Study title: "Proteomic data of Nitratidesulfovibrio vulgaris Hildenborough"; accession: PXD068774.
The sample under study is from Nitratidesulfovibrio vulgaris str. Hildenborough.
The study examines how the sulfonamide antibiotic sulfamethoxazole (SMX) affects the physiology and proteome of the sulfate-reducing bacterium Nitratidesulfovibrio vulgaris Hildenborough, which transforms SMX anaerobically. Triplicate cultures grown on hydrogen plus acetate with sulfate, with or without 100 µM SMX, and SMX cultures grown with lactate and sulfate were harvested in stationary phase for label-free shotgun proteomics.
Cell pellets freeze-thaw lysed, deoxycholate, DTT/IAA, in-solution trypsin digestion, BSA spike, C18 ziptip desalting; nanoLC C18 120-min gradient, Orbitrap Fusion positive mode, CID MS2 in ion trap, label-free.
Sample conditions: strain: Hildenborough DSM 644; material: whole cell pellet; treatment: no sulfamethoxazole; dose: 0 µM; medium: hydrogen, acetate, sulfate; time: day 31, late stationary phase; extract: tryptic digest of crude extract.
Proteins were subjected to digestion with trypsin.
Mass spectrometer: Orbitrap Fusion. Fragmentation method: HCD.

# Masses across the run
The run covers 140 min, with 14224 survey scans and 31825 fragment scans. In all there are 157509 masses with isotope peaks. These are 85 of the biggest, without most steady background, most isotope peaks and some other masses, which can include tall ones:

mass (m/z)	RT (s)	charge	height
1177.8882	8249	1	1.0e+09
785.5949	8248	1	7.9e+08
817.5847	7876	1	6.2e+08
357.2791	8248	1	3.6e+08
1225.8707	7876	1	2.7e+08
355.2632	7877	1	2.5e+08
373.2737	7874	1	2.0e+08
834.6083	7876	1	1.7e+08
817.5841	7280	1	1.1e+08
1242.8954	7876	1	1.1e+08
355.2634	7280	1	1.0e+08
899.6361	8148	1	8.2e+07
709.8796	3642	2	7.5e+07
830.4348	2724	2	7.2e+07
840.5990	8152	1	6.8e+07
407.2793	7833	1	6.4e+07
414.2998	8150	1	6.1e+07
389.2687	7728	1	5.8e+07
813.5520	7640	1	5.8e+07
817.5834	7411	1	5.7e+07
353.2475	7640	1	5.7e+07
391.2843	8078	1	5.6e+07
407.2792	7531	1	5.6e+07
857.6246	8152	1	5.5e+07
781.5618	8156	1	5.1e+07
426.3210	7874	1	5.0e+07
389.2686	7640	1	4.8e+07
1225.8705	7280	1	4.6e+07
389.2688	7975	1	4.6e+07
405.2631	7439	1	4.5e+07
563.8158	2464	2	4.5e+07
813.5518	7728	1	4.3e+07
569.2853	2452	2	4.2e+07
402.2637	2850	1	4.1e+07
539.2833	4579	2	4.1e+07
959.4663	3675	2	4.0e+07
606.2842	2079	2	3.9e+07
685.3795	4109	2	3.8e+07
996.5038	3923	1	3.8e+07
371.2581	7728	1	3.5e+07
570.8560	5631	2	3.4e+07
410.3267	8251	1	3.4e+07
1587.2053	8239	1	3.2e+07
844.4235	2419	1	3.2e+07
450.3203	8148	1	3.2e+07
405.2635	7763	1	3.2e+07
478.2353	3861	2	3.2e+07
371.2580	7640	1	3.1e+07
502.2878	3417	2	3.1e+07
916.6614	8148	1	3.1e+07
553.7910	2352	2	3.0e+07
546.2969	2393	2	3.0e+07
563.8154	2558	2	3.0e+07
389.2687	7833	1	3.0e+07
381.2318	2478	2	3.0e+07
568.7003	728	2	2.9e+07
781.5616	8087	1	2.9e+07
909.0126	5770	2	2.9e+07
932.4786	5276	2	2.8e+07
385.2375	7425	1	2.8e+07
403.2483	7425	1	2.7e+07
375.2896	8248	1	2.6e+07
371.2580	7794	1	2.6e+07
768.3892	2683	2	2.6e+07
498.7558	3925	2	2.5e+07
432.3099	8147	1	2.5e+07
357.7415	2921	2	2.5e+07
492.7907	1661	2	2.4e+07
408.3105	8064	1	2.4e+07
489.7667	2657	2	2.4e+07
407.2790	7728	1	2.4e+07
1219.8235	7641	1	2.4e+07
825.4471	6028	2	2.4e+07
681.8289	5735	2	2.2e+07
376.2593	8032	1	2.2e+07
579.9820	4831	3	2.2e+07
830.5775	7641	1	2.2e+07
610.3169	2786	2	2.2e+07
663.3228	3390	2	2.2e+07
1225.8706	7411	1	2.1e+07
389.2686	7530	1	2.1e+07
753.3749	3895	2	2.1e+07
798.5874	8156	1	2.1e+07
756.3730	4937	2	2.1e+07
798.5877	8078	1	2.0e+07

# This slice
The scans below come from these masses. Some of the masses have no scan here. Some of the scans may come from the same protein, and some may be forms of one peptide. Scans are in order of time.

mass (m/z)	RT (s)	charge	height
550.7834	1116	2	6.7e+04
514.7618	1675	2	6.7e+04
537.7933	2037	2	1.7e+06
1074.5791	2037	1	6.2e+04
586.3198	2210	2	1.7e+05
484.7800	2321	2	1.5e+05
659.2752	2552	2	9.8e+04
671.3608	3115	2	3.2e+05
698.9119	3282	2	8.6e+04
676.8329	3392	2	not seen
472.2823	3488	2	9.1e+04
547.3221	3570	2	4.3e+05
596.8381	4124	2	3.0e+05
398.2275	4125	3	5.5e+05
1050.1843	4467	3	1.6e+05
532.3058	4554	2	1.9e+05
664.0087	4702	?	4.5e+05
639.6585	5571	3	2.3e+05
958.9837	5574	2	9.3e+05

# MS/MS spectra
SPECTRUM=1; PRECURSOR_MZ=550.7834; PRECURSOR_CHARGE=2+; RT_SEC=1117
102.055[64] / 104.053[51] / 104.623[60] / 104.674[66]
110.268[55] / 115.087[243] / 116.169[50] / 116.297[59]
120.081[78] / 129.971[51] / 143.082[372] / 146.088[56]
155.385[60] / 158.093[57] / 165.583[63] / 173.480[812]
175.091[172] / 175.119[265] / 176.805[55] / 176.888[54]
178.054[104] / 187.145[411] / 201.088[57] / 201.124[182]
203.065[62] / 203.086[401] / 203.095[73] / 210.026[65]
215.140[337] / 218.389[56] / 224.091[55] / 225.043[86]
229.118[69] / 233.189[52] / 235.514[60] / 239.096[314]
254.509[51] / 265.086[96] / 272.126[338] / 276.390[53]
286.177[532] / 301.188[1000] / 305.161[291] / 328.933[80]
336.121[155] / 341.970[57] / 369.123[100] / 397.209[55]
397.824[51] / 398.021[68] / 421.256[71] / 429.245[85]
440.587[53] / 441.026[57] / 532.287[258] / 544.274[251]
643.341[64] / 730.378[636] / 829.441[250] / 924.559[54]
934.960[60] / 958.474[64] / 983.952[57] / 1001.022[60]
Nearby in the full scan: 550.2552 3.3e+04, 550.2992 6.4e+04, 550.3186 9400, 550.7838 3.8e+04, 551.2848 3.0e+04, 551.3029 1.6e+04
Rank 1: AAEVSVDGAPGK
Confidence: 0.99
Lower-ranked matches: none in contention
From: Uncharacterized protein (DVU_0125, Q72FT8)
Peak assignments:
102.06: Imm-E
115.09: a2
143.08: b2
272.13: b3
286.18: int(VSV)
301.19: y3
429.25: y5
544.27: y6
643.34: y7
730.38: y8
829.44: y9
958.47: y10

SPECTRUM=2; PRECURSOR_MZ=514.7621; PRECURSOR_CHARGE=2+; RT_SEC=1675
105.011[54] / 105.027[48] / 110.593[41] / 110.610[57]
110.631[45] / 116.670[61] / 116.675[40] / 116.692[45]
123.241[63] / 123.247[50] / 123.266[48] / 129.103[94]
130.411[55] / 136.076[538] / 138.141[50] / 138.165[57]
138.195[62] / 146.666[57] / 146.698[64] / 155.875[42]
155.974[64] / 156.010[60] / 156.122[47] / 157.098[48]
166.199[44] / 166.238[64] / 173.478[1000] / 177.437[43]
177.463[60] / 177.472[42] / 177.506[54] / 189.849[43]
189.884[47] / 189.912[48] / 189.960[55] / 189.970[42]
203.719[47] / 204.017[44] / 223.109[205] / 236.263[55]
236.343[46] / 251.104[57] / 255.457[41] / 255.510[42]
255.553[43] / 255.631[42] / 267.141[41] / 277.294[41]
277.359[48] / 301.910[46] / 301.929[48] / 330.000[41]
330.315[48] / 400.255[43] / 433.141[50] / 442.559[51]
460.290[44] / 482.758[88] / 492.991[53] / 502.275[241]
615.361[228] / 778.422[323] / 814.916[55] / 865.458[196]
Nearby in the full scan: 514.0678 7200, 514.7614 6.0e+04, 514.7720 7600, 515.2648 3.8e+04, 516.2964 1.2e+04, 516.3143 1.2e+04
Rank 1: YSYIQQAR
Confidence: 0.99
Lower-ranked matches: none in contention
From: Uncharacterized protein (DVU_1683, Q72BF3)
Peak assignments:
136.08: Imm-Y
223.11: a2
251.10: b2
502.28: y4
615.36: y5
778.42: y6
865.46: y7

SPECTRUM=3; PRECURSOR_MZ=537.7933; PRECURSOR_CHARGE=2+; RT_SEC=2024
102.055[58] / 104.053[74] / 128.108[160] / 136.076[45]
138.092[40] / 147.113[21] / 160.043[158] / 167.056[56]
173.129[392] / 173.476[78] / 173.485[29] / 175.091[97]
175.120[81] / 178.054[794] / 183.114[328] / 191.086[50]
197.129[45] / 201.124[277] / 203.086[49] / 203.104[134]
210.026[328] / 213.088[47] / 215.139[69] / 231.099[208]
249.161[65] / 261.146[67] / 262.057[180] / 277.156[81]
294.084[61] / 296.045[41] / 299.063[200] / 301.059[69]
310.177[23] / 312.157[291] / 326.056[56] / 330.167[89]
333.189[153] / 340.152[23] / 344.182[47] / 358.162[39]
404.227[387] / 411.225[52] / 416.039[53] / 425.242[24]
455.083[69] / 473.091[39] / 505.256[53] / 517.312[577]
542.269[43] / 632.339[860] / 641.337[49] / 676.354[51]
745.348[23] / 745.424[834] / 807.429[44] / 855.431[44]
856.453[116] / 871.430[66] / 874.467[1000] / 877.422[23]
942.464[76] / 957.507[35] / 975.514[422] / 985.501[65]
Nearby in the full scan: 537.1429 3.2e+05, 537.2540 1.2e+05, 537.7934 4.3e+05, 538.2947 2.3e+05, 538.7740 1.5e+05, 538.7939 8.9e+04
Rank 1: VTELDIASAR
Confidence: 0.99
Lower-ranked matches: none in contention
From: Outer membrane protein assembly factor BamA (Dvul_0891, A0A0H3A6Z6)
Peak assignments:
102.06: Imm-E
173.13: a2
175.12: y1
183.11: b2-H2O
201.12: b2
203.10: int(TE-CO)
213.09: int(TE-H2O)
231.10: int(TE)
312.16: b3-H2O
330.17: b3
333.19: y3
340.15: int(ELD-H2O)
344.18: int(TEL)
358.16: int(ELD)
404.23: y4
425.24: b4-H2O
517.31: y5
632.34: y6
745.42: y7
856.45: y8-H2O
874.47: y8
957.51: y9-H2O
975.51: y9

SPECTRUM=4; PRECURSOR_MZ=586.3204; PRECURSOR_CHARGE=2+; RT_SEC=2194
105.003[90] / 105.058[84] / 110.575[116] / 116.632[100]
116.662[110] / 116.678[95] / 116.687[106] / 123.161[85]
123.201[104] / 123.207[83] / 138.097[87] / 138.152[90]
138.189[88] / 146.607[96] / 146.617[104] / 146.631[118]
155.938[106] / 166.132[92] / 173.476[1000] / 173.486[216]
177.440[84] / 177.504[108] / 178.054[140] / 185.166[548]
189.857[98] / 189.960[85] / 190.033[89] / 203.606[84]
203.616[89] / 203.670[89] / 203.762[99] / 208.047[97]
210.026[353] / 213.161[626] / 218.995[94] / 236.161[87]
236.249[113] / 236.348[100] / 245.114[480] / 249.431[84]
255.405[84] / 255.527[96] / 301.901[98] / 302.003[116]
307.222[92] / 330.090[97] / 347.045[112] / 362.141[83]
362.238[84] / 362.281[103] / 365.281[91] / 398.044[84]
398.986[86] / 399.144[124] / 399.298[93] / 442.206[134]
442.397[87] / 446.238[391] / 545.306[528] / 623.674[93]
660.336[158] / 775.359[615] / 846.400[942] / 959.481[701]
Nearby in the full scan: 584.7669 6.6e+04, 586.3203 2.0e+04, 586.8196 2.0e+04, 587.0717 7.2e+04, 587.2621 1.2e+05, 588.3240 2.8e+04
Rank 1: VLIADDVPSSR
Confidence: 0.99
Lower-ranked matches: none in contention
From: Response regulator (DVU_2580, Q728M3)
Peak assignments:
185.17: a2
213.16: b2
446.24: y4
545.31: y5
660.34: y6
775.36: y7
846.40: y8
959.48: y9

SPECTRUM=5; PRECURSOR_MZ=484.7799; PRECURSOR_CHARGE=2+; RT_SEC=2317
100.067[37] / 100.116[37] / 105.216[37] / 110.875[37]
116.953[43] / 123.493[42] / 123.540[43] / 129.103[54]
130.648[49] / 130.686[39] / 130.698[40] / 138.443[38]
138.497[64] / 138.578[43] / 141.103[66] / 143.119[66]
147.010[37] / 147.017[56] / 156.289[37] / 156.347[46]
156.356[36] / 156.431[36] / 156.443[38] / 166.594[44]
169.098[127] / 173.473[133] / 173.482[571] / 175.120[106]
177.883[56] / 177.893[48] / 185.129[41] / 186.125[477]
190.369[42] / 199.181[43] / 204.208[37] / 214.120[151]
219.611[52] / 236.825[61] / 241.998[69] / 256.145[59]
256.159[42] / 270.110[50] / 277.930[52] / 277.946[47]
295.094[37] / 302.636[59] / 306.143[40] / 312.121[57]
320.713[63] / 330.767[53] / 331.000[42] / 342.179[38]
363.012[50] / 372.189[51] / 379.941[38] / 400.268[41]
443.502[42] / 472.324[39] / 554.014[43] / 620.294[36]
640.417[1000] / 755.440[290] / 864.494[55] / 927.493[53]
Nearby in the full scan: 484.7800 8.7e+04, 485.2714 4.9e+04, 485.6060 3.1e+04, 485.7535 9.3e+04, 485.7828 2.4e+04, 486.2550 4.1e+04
Rank 1: NVDPALLAR
Confidence: 0.95
Lower-ranked matches: none in contention
From: Response regulator (DVU_2580, Q728M3)
Peak assignments:
141.10: int(PA-CO)
169.10: int(PA)
175.12: y1
185.13: int(AL)
186.13: a2
214.12: b2
312.12: b3-NH3
320.71: y6²⁺
472.32: y4
640.42: y6
755.44: y7

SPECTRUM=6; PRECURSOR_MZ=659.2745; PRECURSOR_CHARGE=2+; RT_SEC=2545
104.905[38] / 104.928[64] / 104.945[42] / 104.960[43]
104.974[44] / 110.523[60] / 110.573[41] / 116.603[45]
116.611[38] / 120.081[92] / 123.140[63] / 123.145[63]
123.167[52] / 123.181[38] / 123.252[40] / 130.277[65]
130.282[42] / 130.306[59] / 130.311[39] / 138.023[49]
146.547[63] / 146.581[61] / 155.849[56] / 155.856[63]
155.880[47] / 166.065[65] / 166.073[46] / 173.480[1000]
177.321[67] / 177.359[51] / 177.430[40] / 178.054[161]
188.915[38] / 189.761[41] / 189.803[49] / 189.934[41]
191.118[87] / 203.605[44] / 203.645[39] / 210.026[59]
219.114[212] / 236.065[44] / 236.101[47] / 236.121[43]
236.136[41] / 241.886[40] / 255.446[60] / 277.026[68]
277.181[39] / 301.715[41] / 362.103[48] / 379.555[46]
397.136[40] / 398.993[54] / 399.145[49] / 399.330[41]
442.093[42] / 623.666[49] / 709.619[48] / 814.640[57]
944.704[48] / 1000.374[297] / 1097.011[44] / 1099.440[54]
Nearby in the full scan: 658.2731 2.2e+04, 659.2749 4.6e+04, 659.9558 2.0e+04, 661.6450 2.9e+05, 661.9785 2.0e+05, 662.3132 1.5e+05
Rank 1: FAVGDDDMYER
Confidence: 0.60
Lower-ranked matches: another sequence or form (prob. 0.40)
From: Uncharacterized protein (DVU_1683, Q72BF3), if the peptide is right
Peak assignments:
120.08: Imm-F
191.12: a2
219.11: b2
1000.37: y8
1099.44: y9

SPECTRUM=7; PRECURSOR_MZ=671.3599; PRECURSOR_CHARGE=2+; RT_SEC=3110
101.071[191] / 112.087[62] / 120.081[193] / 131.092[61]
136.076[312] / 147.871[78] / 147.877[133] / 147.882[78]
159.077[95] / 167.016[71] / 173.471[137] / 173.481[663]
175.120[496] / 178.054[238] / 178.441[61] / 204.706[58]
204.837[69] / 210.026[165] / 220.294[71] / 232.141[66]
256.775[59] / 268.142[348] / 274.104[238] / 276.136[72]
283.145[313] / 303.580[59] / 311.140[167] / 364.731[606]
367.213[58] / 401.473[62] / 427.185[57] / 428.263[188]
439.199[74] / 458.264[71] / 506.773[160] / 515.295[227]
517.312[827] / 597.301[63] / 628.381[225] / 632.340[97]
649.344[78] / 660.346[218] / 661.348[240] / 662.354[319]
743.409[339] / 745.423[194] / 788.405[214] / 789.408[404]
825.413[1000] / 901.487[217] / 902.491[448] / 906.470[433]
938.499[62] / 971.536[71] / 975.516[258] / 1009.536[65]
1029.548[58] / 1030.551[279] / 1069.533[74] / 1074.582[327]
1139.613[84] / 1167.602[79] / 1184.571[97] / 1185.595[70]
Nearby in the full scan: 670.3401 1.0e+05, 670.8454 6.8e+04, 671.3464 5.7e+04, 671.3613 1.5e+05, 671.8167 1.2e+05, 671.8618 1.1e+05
Relative to scan 3, this peptide measures about 267.13 Da heavier. Recurring here: that scan's y1, y5, y6, y7 and y9. Moved by the same mass: that scan's b3 to 597.30 (b5 here).
Rank 1: [Gln->pyro-Glu]-QRVTELDIASAR
Confidence: 0.99
Lower-ranked matches: none in contention
From: Outer membrane protein assembly factor BamA (Dvul_0891, A0A0H3A6Z6)
Peak assignments:
101.07: Imm-Q
112.09: Imm-R-NH3
175.12: y1
268.14: b2
367.21: b3
517.31: y5
597.30: b5
632.34: y6
662.35: precursor-H2O²⁺
745.42: y7
825.41: b7
938.50: b8
975.52: y9
1009.54: b9
1074.58: y10
1139.61: a11
1167.60: b11

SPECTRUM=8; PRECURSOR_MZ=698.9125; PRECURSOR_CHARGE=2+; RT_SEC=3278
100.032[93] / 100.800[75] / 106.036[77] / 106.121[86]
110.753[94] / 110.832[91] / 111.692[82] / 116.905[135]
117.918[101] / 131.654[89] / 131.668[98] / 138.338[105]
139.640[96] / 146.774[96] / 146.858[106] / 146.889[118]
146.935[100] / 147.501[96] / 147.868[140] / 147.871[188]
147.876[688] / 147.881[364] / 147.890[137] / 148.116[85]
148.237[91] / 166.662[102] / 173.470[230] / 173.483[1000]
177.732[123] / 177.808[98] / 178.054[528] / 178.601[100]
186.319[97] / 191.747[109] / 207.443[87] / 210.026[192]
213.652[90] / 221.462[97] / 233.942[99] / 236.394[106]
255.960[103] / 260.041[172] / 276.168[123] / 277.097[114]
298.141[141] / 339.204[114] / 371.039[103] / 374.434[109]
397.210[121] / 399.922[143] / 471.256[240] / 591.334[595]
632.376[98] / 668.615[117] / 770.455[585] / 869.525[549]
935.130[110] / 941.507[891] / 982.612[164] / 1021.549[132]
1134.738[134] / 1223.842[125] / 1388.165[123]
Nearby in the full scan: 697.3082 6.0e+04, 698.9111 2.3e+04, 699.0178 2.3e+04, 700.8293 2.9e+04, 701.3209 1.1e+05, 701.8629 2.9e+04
Rank 1: VESVLVAPTAGVVR
Confidence: 0.60
Lower-ranked matches: another sequence or form (prob. 0.40)
From: Uncharacterized protein (DVU_0125, Q72FT8), if the peptide is right
Peak assignments:
298.14: b3-H2O
397.21: b4-H2O
770.46: y8
869.53: y9
982.61: y10

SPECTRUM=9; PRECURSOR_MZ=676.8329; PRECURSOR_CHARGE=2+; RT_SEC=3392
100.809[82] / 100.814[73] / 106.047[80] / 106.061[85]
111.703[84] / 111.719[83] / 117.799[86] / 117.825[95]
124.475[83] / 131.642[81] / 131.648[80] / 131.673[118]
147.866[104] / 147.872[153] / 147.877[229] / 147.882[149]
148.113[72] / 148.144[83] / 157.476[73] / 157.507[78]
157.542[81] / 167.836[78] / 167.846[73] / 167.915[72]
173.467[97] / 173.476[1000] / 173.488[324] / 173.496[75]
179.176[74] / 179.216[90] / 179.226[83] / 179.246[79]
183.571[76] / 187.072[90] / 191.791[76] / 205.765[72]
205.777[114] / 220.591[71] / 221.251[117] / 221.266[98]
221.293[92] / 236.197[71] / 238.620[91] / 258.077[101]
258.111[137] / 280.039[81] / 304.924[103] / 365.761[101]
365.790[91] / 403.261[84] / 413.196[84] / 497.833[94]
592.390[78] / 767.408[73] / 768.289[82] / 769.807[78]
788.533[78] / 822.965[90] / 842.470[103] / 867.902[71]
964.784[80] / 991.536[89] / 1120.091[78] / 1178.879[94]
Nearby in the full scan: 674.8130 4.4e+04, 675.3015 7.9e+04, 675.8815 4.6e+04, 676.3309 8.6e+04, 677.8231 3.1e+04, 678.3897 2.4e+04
Rank 1: no reliable match

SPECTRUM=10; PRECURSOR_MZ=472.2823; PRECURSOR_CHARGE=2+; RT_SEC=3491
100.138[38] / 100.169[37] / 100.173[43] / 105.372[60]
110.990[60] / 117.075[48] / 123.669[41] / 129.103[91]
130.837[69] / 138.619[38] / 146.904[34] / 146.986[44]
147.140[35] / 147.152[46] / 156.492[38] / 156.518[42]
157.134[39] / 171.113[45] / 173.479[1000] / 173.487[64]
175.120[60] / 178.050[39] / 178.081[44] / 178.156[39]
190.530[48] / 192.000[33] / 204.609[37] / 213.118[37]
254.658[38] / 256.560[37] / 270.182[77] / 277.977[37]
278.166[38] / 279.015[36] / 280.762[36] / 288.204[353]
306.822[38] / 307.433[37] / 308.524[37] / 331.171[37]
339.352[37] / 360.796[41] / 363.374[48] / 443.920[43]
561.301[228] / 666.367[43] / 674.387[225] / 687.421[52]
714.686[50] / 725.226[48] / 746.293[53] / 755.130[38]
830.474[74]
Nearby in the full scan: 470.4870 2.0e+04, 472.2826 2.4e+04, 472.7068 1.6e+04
Rank 1: LGVLTGDLR
Confidence: 0.99
Lower-ranked matches: none in contention
From: Response regulator (DVU_2580, Q728M3)
Peak assignments:
171.11: b2
175.12: y1
270.18: b3
288.20: y2
561.30: y5
674.39: y6
830.47: y8

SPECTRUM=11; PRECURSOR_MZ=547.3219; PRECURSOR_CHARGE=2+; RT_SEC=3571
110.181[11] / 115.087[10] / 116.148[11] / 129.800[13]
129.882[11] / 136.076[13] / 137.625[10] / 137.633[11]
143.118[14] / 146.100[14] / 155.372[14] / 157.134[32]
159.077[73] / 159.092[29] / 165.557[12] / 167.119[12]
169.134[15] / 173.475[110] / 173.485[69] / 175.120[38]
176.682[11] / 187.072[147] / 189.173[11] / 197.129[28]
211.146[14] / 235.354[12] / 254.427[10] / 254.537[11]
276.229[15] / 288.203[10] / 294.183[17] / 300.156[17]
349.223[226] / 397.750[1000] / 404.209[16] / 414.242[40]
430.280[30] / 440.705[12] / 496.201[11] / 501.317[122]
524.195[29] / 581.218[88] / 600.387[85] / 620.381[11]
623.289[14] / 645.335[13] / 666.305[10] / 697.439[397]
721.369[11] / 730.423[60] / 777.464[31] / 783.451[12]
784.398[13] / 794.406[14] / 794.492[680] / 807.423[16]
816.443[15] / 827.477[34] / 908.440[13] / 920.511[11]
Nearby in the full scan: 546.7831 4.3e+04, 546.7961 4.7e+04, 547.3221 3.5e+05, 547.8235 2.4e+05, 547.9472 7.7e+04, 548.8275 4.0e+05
Rank 1: DALPPVAAALR
Confidence: 0.99
Lower-ranked matches: none in contention
From: Uncharacterized protein (DVU_0882, Q72DP7)
Peak assignments:
159.08: a2
169.13: int(PV-CO)
175.12: y1
187.07: b2
197.13: int(PV)
211.15: int(LP)
288.20: y2
294.18: int(PPV)
300.16: b3
349.22: y7²⁺
397.75: y8²⁺
430.28: y4
501.32: y5
600.39: y6
697.44: y7
777.46: y8-NH3
794.49: y8

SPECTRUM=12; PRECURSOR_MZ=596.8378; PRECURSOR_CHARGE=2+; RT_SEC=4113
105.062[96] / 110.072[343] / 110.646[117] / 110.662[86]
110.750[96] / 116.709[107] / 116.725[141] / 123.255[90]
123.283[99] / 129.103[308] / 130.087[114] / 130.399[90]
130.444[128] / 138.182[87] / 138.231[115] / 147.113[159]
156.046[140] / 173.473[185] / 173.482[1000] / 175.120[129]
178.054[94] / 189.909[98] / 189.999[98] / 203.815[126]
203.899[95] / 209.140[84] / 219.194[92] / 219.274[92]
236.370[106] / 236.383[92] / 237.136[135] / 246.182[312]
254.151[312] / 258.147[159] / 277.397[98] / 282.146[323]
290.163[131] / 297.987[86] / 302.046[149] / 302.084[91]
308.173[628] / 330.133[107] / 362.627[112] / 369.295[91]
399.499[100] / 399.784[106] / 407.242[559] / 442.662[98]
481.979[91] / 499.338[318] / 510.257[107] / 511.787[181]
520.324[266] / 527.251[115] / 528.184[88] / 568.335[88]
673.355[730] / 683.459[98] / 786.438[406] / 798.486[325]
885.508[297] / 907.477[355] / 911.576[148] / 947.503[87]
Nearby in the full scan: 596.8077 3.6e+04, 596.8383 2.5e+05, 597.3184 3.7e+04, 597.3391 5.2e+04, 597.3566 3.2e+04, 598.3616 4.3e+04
Rank 1: GLHVLPQSDVK
Confidence: 0.99
Lower-ranked matches: none in contention
From: Outer membrane protein assembly factor BamA (Dvul_0891, A0A0H3A6Z6)
Peak assignments:
110.07: Imm-H
129.10: y1-H2O
130.09: y1-NH3
147.11: y1
246.18: y2
290.16: b3-H2O
308.17: b3
407.24: b4
511.79: y9²⁺
520.32: b5
527.25: int(PQSDV)
568.34: y10²⁺
673.36: y6
786.44: y7
885.51: y8
947.50: b9

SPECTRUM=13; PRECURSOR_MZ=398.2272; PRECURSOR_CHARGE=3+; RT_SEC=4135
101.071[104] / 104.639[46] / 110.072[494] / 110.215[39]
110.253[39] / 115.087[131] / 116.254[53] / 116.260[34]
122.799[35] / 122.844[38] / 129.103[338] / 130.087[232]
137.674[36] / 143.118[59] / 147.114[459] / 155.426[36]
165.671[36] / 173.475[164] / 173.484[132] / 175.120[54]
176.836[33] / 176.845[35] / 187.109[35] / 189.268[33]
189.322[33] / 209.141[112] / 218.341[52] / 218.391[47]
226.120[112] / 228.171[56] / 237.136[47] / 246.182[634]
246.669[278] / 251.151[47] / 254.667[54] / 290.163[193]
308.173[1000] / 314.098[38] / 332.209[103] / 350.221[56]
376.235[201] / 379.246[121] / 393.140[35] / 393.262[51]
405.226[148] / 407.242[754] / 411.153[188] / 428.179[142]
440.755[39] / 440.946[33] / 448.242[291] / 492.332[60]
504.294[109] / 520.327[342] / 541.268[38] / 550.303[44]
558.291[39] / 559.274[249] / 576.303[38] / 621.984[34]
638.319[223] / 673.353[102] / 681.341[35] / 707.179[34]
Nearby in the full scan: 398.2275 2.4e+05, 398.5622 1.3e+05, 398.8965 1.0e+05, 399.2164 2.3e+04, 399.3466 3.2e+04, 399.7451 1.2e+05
Same neutral mass as scan 12, at another charge and at about the same time. Recurring here: that scan's b3, b4, b5, y1, y2 and y6.
Rank 1: GLHVLPQSDVK
Confidence: 0.99
Lower-ranked matches: none in contention
From: Outer membrane protein assembly factor BamA (Dvul_0891, A0A0H3A6Z6)
Peak assignments:
101.07: Imm-Q
110.07: Imm-H
129.10: y1-H2O
130.09: y1-NH3
143.12: a2
147.11: y1
209.14: int(HV-CO)
226.12: int(PQ)
228.17: y2-H2O
237.14: int(HV)
246.18: y2
251.15: int(LH)
290.16: b3-H2O
308.17: b3
350.22: int(LHV)
379.25: a4
407.24: b4
428.18: int(PQSD)
448.24: y4
492.33: a5
520.33: b5
558.29: y5-H2O
559.27: y5-NH3
576.30: y5
673.35: y6

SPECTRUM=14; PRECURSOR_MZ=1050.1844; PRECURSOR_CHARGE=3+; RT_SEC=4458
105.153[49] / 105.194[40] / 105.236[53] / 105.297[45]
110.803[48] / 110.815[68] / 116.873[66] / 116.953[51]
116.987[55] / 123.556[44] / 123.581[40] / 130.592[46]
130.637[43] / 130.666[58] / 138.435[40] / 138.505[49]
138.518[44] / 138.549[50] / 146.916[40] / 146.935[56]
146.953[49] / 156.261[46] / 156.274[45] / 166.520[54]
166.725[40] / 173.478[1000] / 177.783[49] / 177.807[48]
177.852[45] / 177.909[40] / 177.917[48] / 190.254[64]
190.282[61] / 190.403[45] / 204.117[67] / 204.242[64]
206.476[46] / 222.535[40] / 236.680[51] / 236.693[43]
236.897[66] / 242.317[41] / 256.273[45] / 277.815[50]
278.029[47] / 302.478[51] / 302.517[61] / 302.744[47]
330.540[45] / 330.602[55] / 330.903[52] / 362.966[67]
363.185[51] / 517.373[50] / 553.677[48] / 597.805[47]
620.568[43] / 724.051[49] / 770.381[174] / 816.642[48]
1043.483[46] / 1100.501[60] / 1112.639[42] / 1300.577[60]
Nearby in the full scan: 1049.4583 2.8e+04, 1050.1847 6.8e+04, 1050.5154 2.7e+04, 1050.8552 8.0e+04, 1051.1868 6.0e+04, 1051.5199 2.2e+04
Rank 1: LAPLPVQGVAATGADVASTEAEGSDAPSPAENR
Confidence: 0.60
Lower-ranked matches: another sequence or form (prob. 0.40)
From: Response regulator (DVU_2580, Q728M3), if the peptide is right
Peak assignments:
770.38: y7
1043.48: y10
1100.50: y11
1300.58: y13

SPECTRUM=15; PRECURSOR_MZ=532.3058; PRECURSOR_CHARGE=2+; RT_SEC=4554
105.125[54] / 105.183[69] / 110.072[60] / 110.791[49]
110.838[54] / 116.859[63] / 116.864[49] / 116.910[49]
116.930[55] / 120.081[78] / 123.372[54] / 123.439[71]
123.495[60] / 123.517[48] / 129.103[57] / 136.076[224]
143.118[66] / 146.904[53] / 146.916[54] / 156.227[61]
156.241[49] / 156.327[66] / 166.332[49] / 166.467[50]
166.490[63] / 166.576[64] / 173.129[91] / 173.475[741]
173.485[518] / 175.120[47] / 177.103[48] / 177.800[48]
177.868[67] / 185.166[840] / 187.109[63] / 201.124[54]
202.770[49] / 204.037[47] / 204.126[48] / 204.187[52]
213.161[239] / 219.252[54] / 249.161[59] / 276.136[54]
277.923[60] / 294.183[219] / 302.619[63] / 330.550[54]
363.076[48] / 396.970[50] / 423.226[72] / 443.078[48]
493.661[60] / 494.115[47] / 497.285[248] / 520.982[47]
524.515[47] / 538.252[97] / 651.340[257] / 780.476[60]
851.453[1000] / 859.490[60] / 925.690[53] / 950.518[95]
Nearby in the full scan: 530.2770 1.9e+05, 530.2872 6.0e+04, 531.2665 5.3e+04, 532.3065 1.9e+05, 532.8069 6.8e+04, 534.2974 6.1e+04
Rank 1: LVSLIDEFK
Confidence: 0.99
Lower-ranked matches: none in contention
From: Uncharacterized protein (DVU_1683, Q72BF3)
Peak assignments:
120.08: Imm-F
129.10: y1-H2O
185.17: a2
213.16: b2
294.18: y2
423.23: y3
538.25: y4
651.34: y5
851.45: y7
950.52: y8

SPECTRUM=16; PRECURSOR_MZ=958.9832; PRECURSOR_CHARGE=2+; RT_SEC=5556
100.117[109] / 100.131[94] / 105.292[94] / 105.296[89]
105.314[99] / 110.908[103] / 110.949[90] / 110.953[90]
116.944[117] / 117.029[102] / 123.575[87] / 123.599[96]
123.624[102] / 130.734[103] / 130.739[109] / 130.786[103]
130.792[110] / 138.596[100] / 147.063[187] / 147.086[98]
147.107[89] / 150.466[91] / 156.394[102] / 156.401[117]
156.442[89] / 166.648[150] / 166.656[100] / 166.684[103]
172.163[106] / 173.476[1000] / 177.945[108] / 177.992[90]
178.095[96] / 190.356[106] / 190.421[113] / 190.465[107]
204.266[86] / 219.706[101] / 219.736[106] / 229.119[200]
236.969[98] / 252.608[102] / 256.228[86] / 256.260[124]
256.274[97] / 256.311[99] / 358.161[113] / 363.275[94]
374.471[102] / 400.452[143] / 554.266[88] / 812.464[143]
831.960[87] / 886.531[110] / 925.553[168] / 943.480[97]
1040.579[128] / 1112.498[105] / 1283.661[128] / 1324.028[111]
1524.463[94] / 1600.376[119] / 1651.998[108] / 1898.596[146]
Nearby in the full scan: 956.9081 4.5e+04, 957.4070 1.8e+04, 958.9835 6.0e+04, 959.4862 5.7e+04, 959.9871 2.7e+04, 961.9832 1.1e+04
Rank 1: DLEYLNEDLPELVAQR
Confidence: 0.90
Lower-ranked matches: none in contention
From: Outer membrane protein assembly factor BamA (Dvul_0891, A0A0H3A6Z6)
Peak assignments:
229.12: b2
358.16: b3
812.46: y7
925.55: y8
1040.58: y9
1283.66: y11

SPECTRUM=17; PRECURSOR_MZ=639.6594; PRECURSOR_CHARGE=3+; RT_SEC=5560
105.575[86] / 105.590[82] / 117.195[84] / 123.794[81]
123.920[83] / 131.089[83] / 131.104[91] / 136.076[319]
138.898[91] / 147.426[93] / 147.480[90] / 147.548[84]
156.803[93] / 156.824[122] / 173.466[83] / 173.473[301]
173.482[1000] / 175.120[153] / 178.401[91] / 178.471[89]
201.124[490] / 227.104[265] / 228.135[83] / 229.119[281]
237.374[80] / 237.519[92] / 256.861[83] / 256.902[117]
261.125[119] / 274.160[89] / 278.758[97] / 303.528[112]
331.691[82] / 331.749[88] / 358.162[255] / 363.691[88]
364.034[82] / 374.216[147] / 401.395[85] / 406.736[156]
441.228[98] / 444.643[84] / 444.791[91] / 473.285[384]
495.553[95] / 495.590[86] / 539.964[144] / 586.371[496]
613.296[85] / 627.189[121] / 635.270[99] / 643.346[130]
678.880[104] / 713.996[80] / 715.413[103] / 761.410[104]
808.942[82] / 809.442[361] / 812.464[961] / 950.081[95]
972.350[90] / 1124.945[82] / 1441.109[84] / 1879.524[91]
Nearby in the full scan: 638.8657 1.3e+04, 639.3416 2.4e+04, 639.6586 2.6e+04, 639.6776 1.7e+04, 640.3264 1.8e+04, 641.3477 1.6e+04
The same neutral mass as scan 16, at another charge and at about the same time. The peaks in common include that scan's b2, b3 and y7.
Rank 1: DLEYLNEDLPELVAQR
Confidence: 0.99
Lower-ranked matches: none in contention
From: Outer membrane protein assembly factor BamA (Dvul_0891, A0A0H3A6Z6)
Peak assignments:
136.08: Imm-Y
175.12: y1
201.12: a2
229.12: b2
358.16: b3
374.22: y3
406.74: y7²⁺
473.29: y4
586.37: y5
715.41: y6
812.46: y7

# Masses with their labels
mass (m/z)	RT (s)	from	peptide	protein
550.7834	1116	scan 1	AAEVSVDGAPGK	Uncharacterized protein (Q72FT8)
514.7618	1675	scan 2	YSYIQQAR	Uncharacterized protein (Q72BF3)
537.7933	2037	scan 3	VTELDIASAR	Outer membrane protein assembly factor BamA (A0A0H3A6Z6)
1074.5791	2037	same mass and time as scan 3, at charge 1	VTELDIASAR	Outer membrane protein assembly factor BamA (A0A0H3A6Z6)
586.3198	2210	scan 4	VLIADDVPSSR	Response regulator (Q728M3)
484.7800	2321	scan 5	NVDPALLAR	Response regulator (Q728M3)
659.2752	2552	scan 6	FAVGDDDMYER (uncertain)	Uncharacterized protein (Q72BF3), if the peptide is right
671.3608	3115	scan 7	[Gln->pyro-Glu]-QRVTELDIASAR	Outer membrane protein assembly factor BamA (A0A0H3A6Z6)
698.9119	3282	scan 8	VESVLVAPTAGVVR (uncertain)	Uncharacterized protein (Q72FT8), if the peptide is right
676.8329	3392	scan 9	unassigned	-
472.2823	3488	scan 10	LGVLTGDLR	Response regulator (Q728M3)
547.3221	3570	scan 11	DALPPVAAALR	Uncharacterized protein (Q72DP7)
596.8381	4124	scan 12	GLHVLPQSDVK	Outer membrane protein assembly factor BamA (A0A0H3A6Z6)
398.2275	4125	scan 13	GLHVLPQSDVK	Outer membrane protein assembly factor BamA (A0A0H3A6Z6)
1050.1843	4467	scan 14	LAPLPVQGVAATGADVASTEAEGSDAPSPAENR (uncertain)	Response regulator (Q728M3), if the peptide is right
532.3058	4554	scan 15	LVSLIDEFK	Uncharacterized protein (Q72BF3)
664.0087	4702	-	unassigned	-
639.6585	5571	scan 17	DLEYLNEDLPELVAQR	Outer membrane protein assembly factor BamA (A0A0H3A6Z6)
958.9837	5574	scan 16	DLEYLNEDLPELVAQR	Outer membrane protein assembly factor BamA (A0A0H3A6Z6)

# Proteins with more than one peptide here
- Scans 2 and 15: 2 peptides of Uncharacterized protein (DVU_1683, Q72BF3). These scans cover residues 459-466 and 554-562 of its 578 residues. Scan 6 may belong here too.
- Scans 3, 7, 12, 13, 16 and 17: 4 peptides of Outer membrane protein assembly factor BamA (Dvul_0891, A0A0H3A6Z6). These scans cover residues 47-62, 67-77 and 83-94 of its 896 residues.
- Scans 4, 5 and 10: 3 peptides of Response regulator (DVU_2580, Q728M3). These scans cover residues 535-543, 585-593 and 773-783 of its 1373 residues. Scan 14 may belong here too.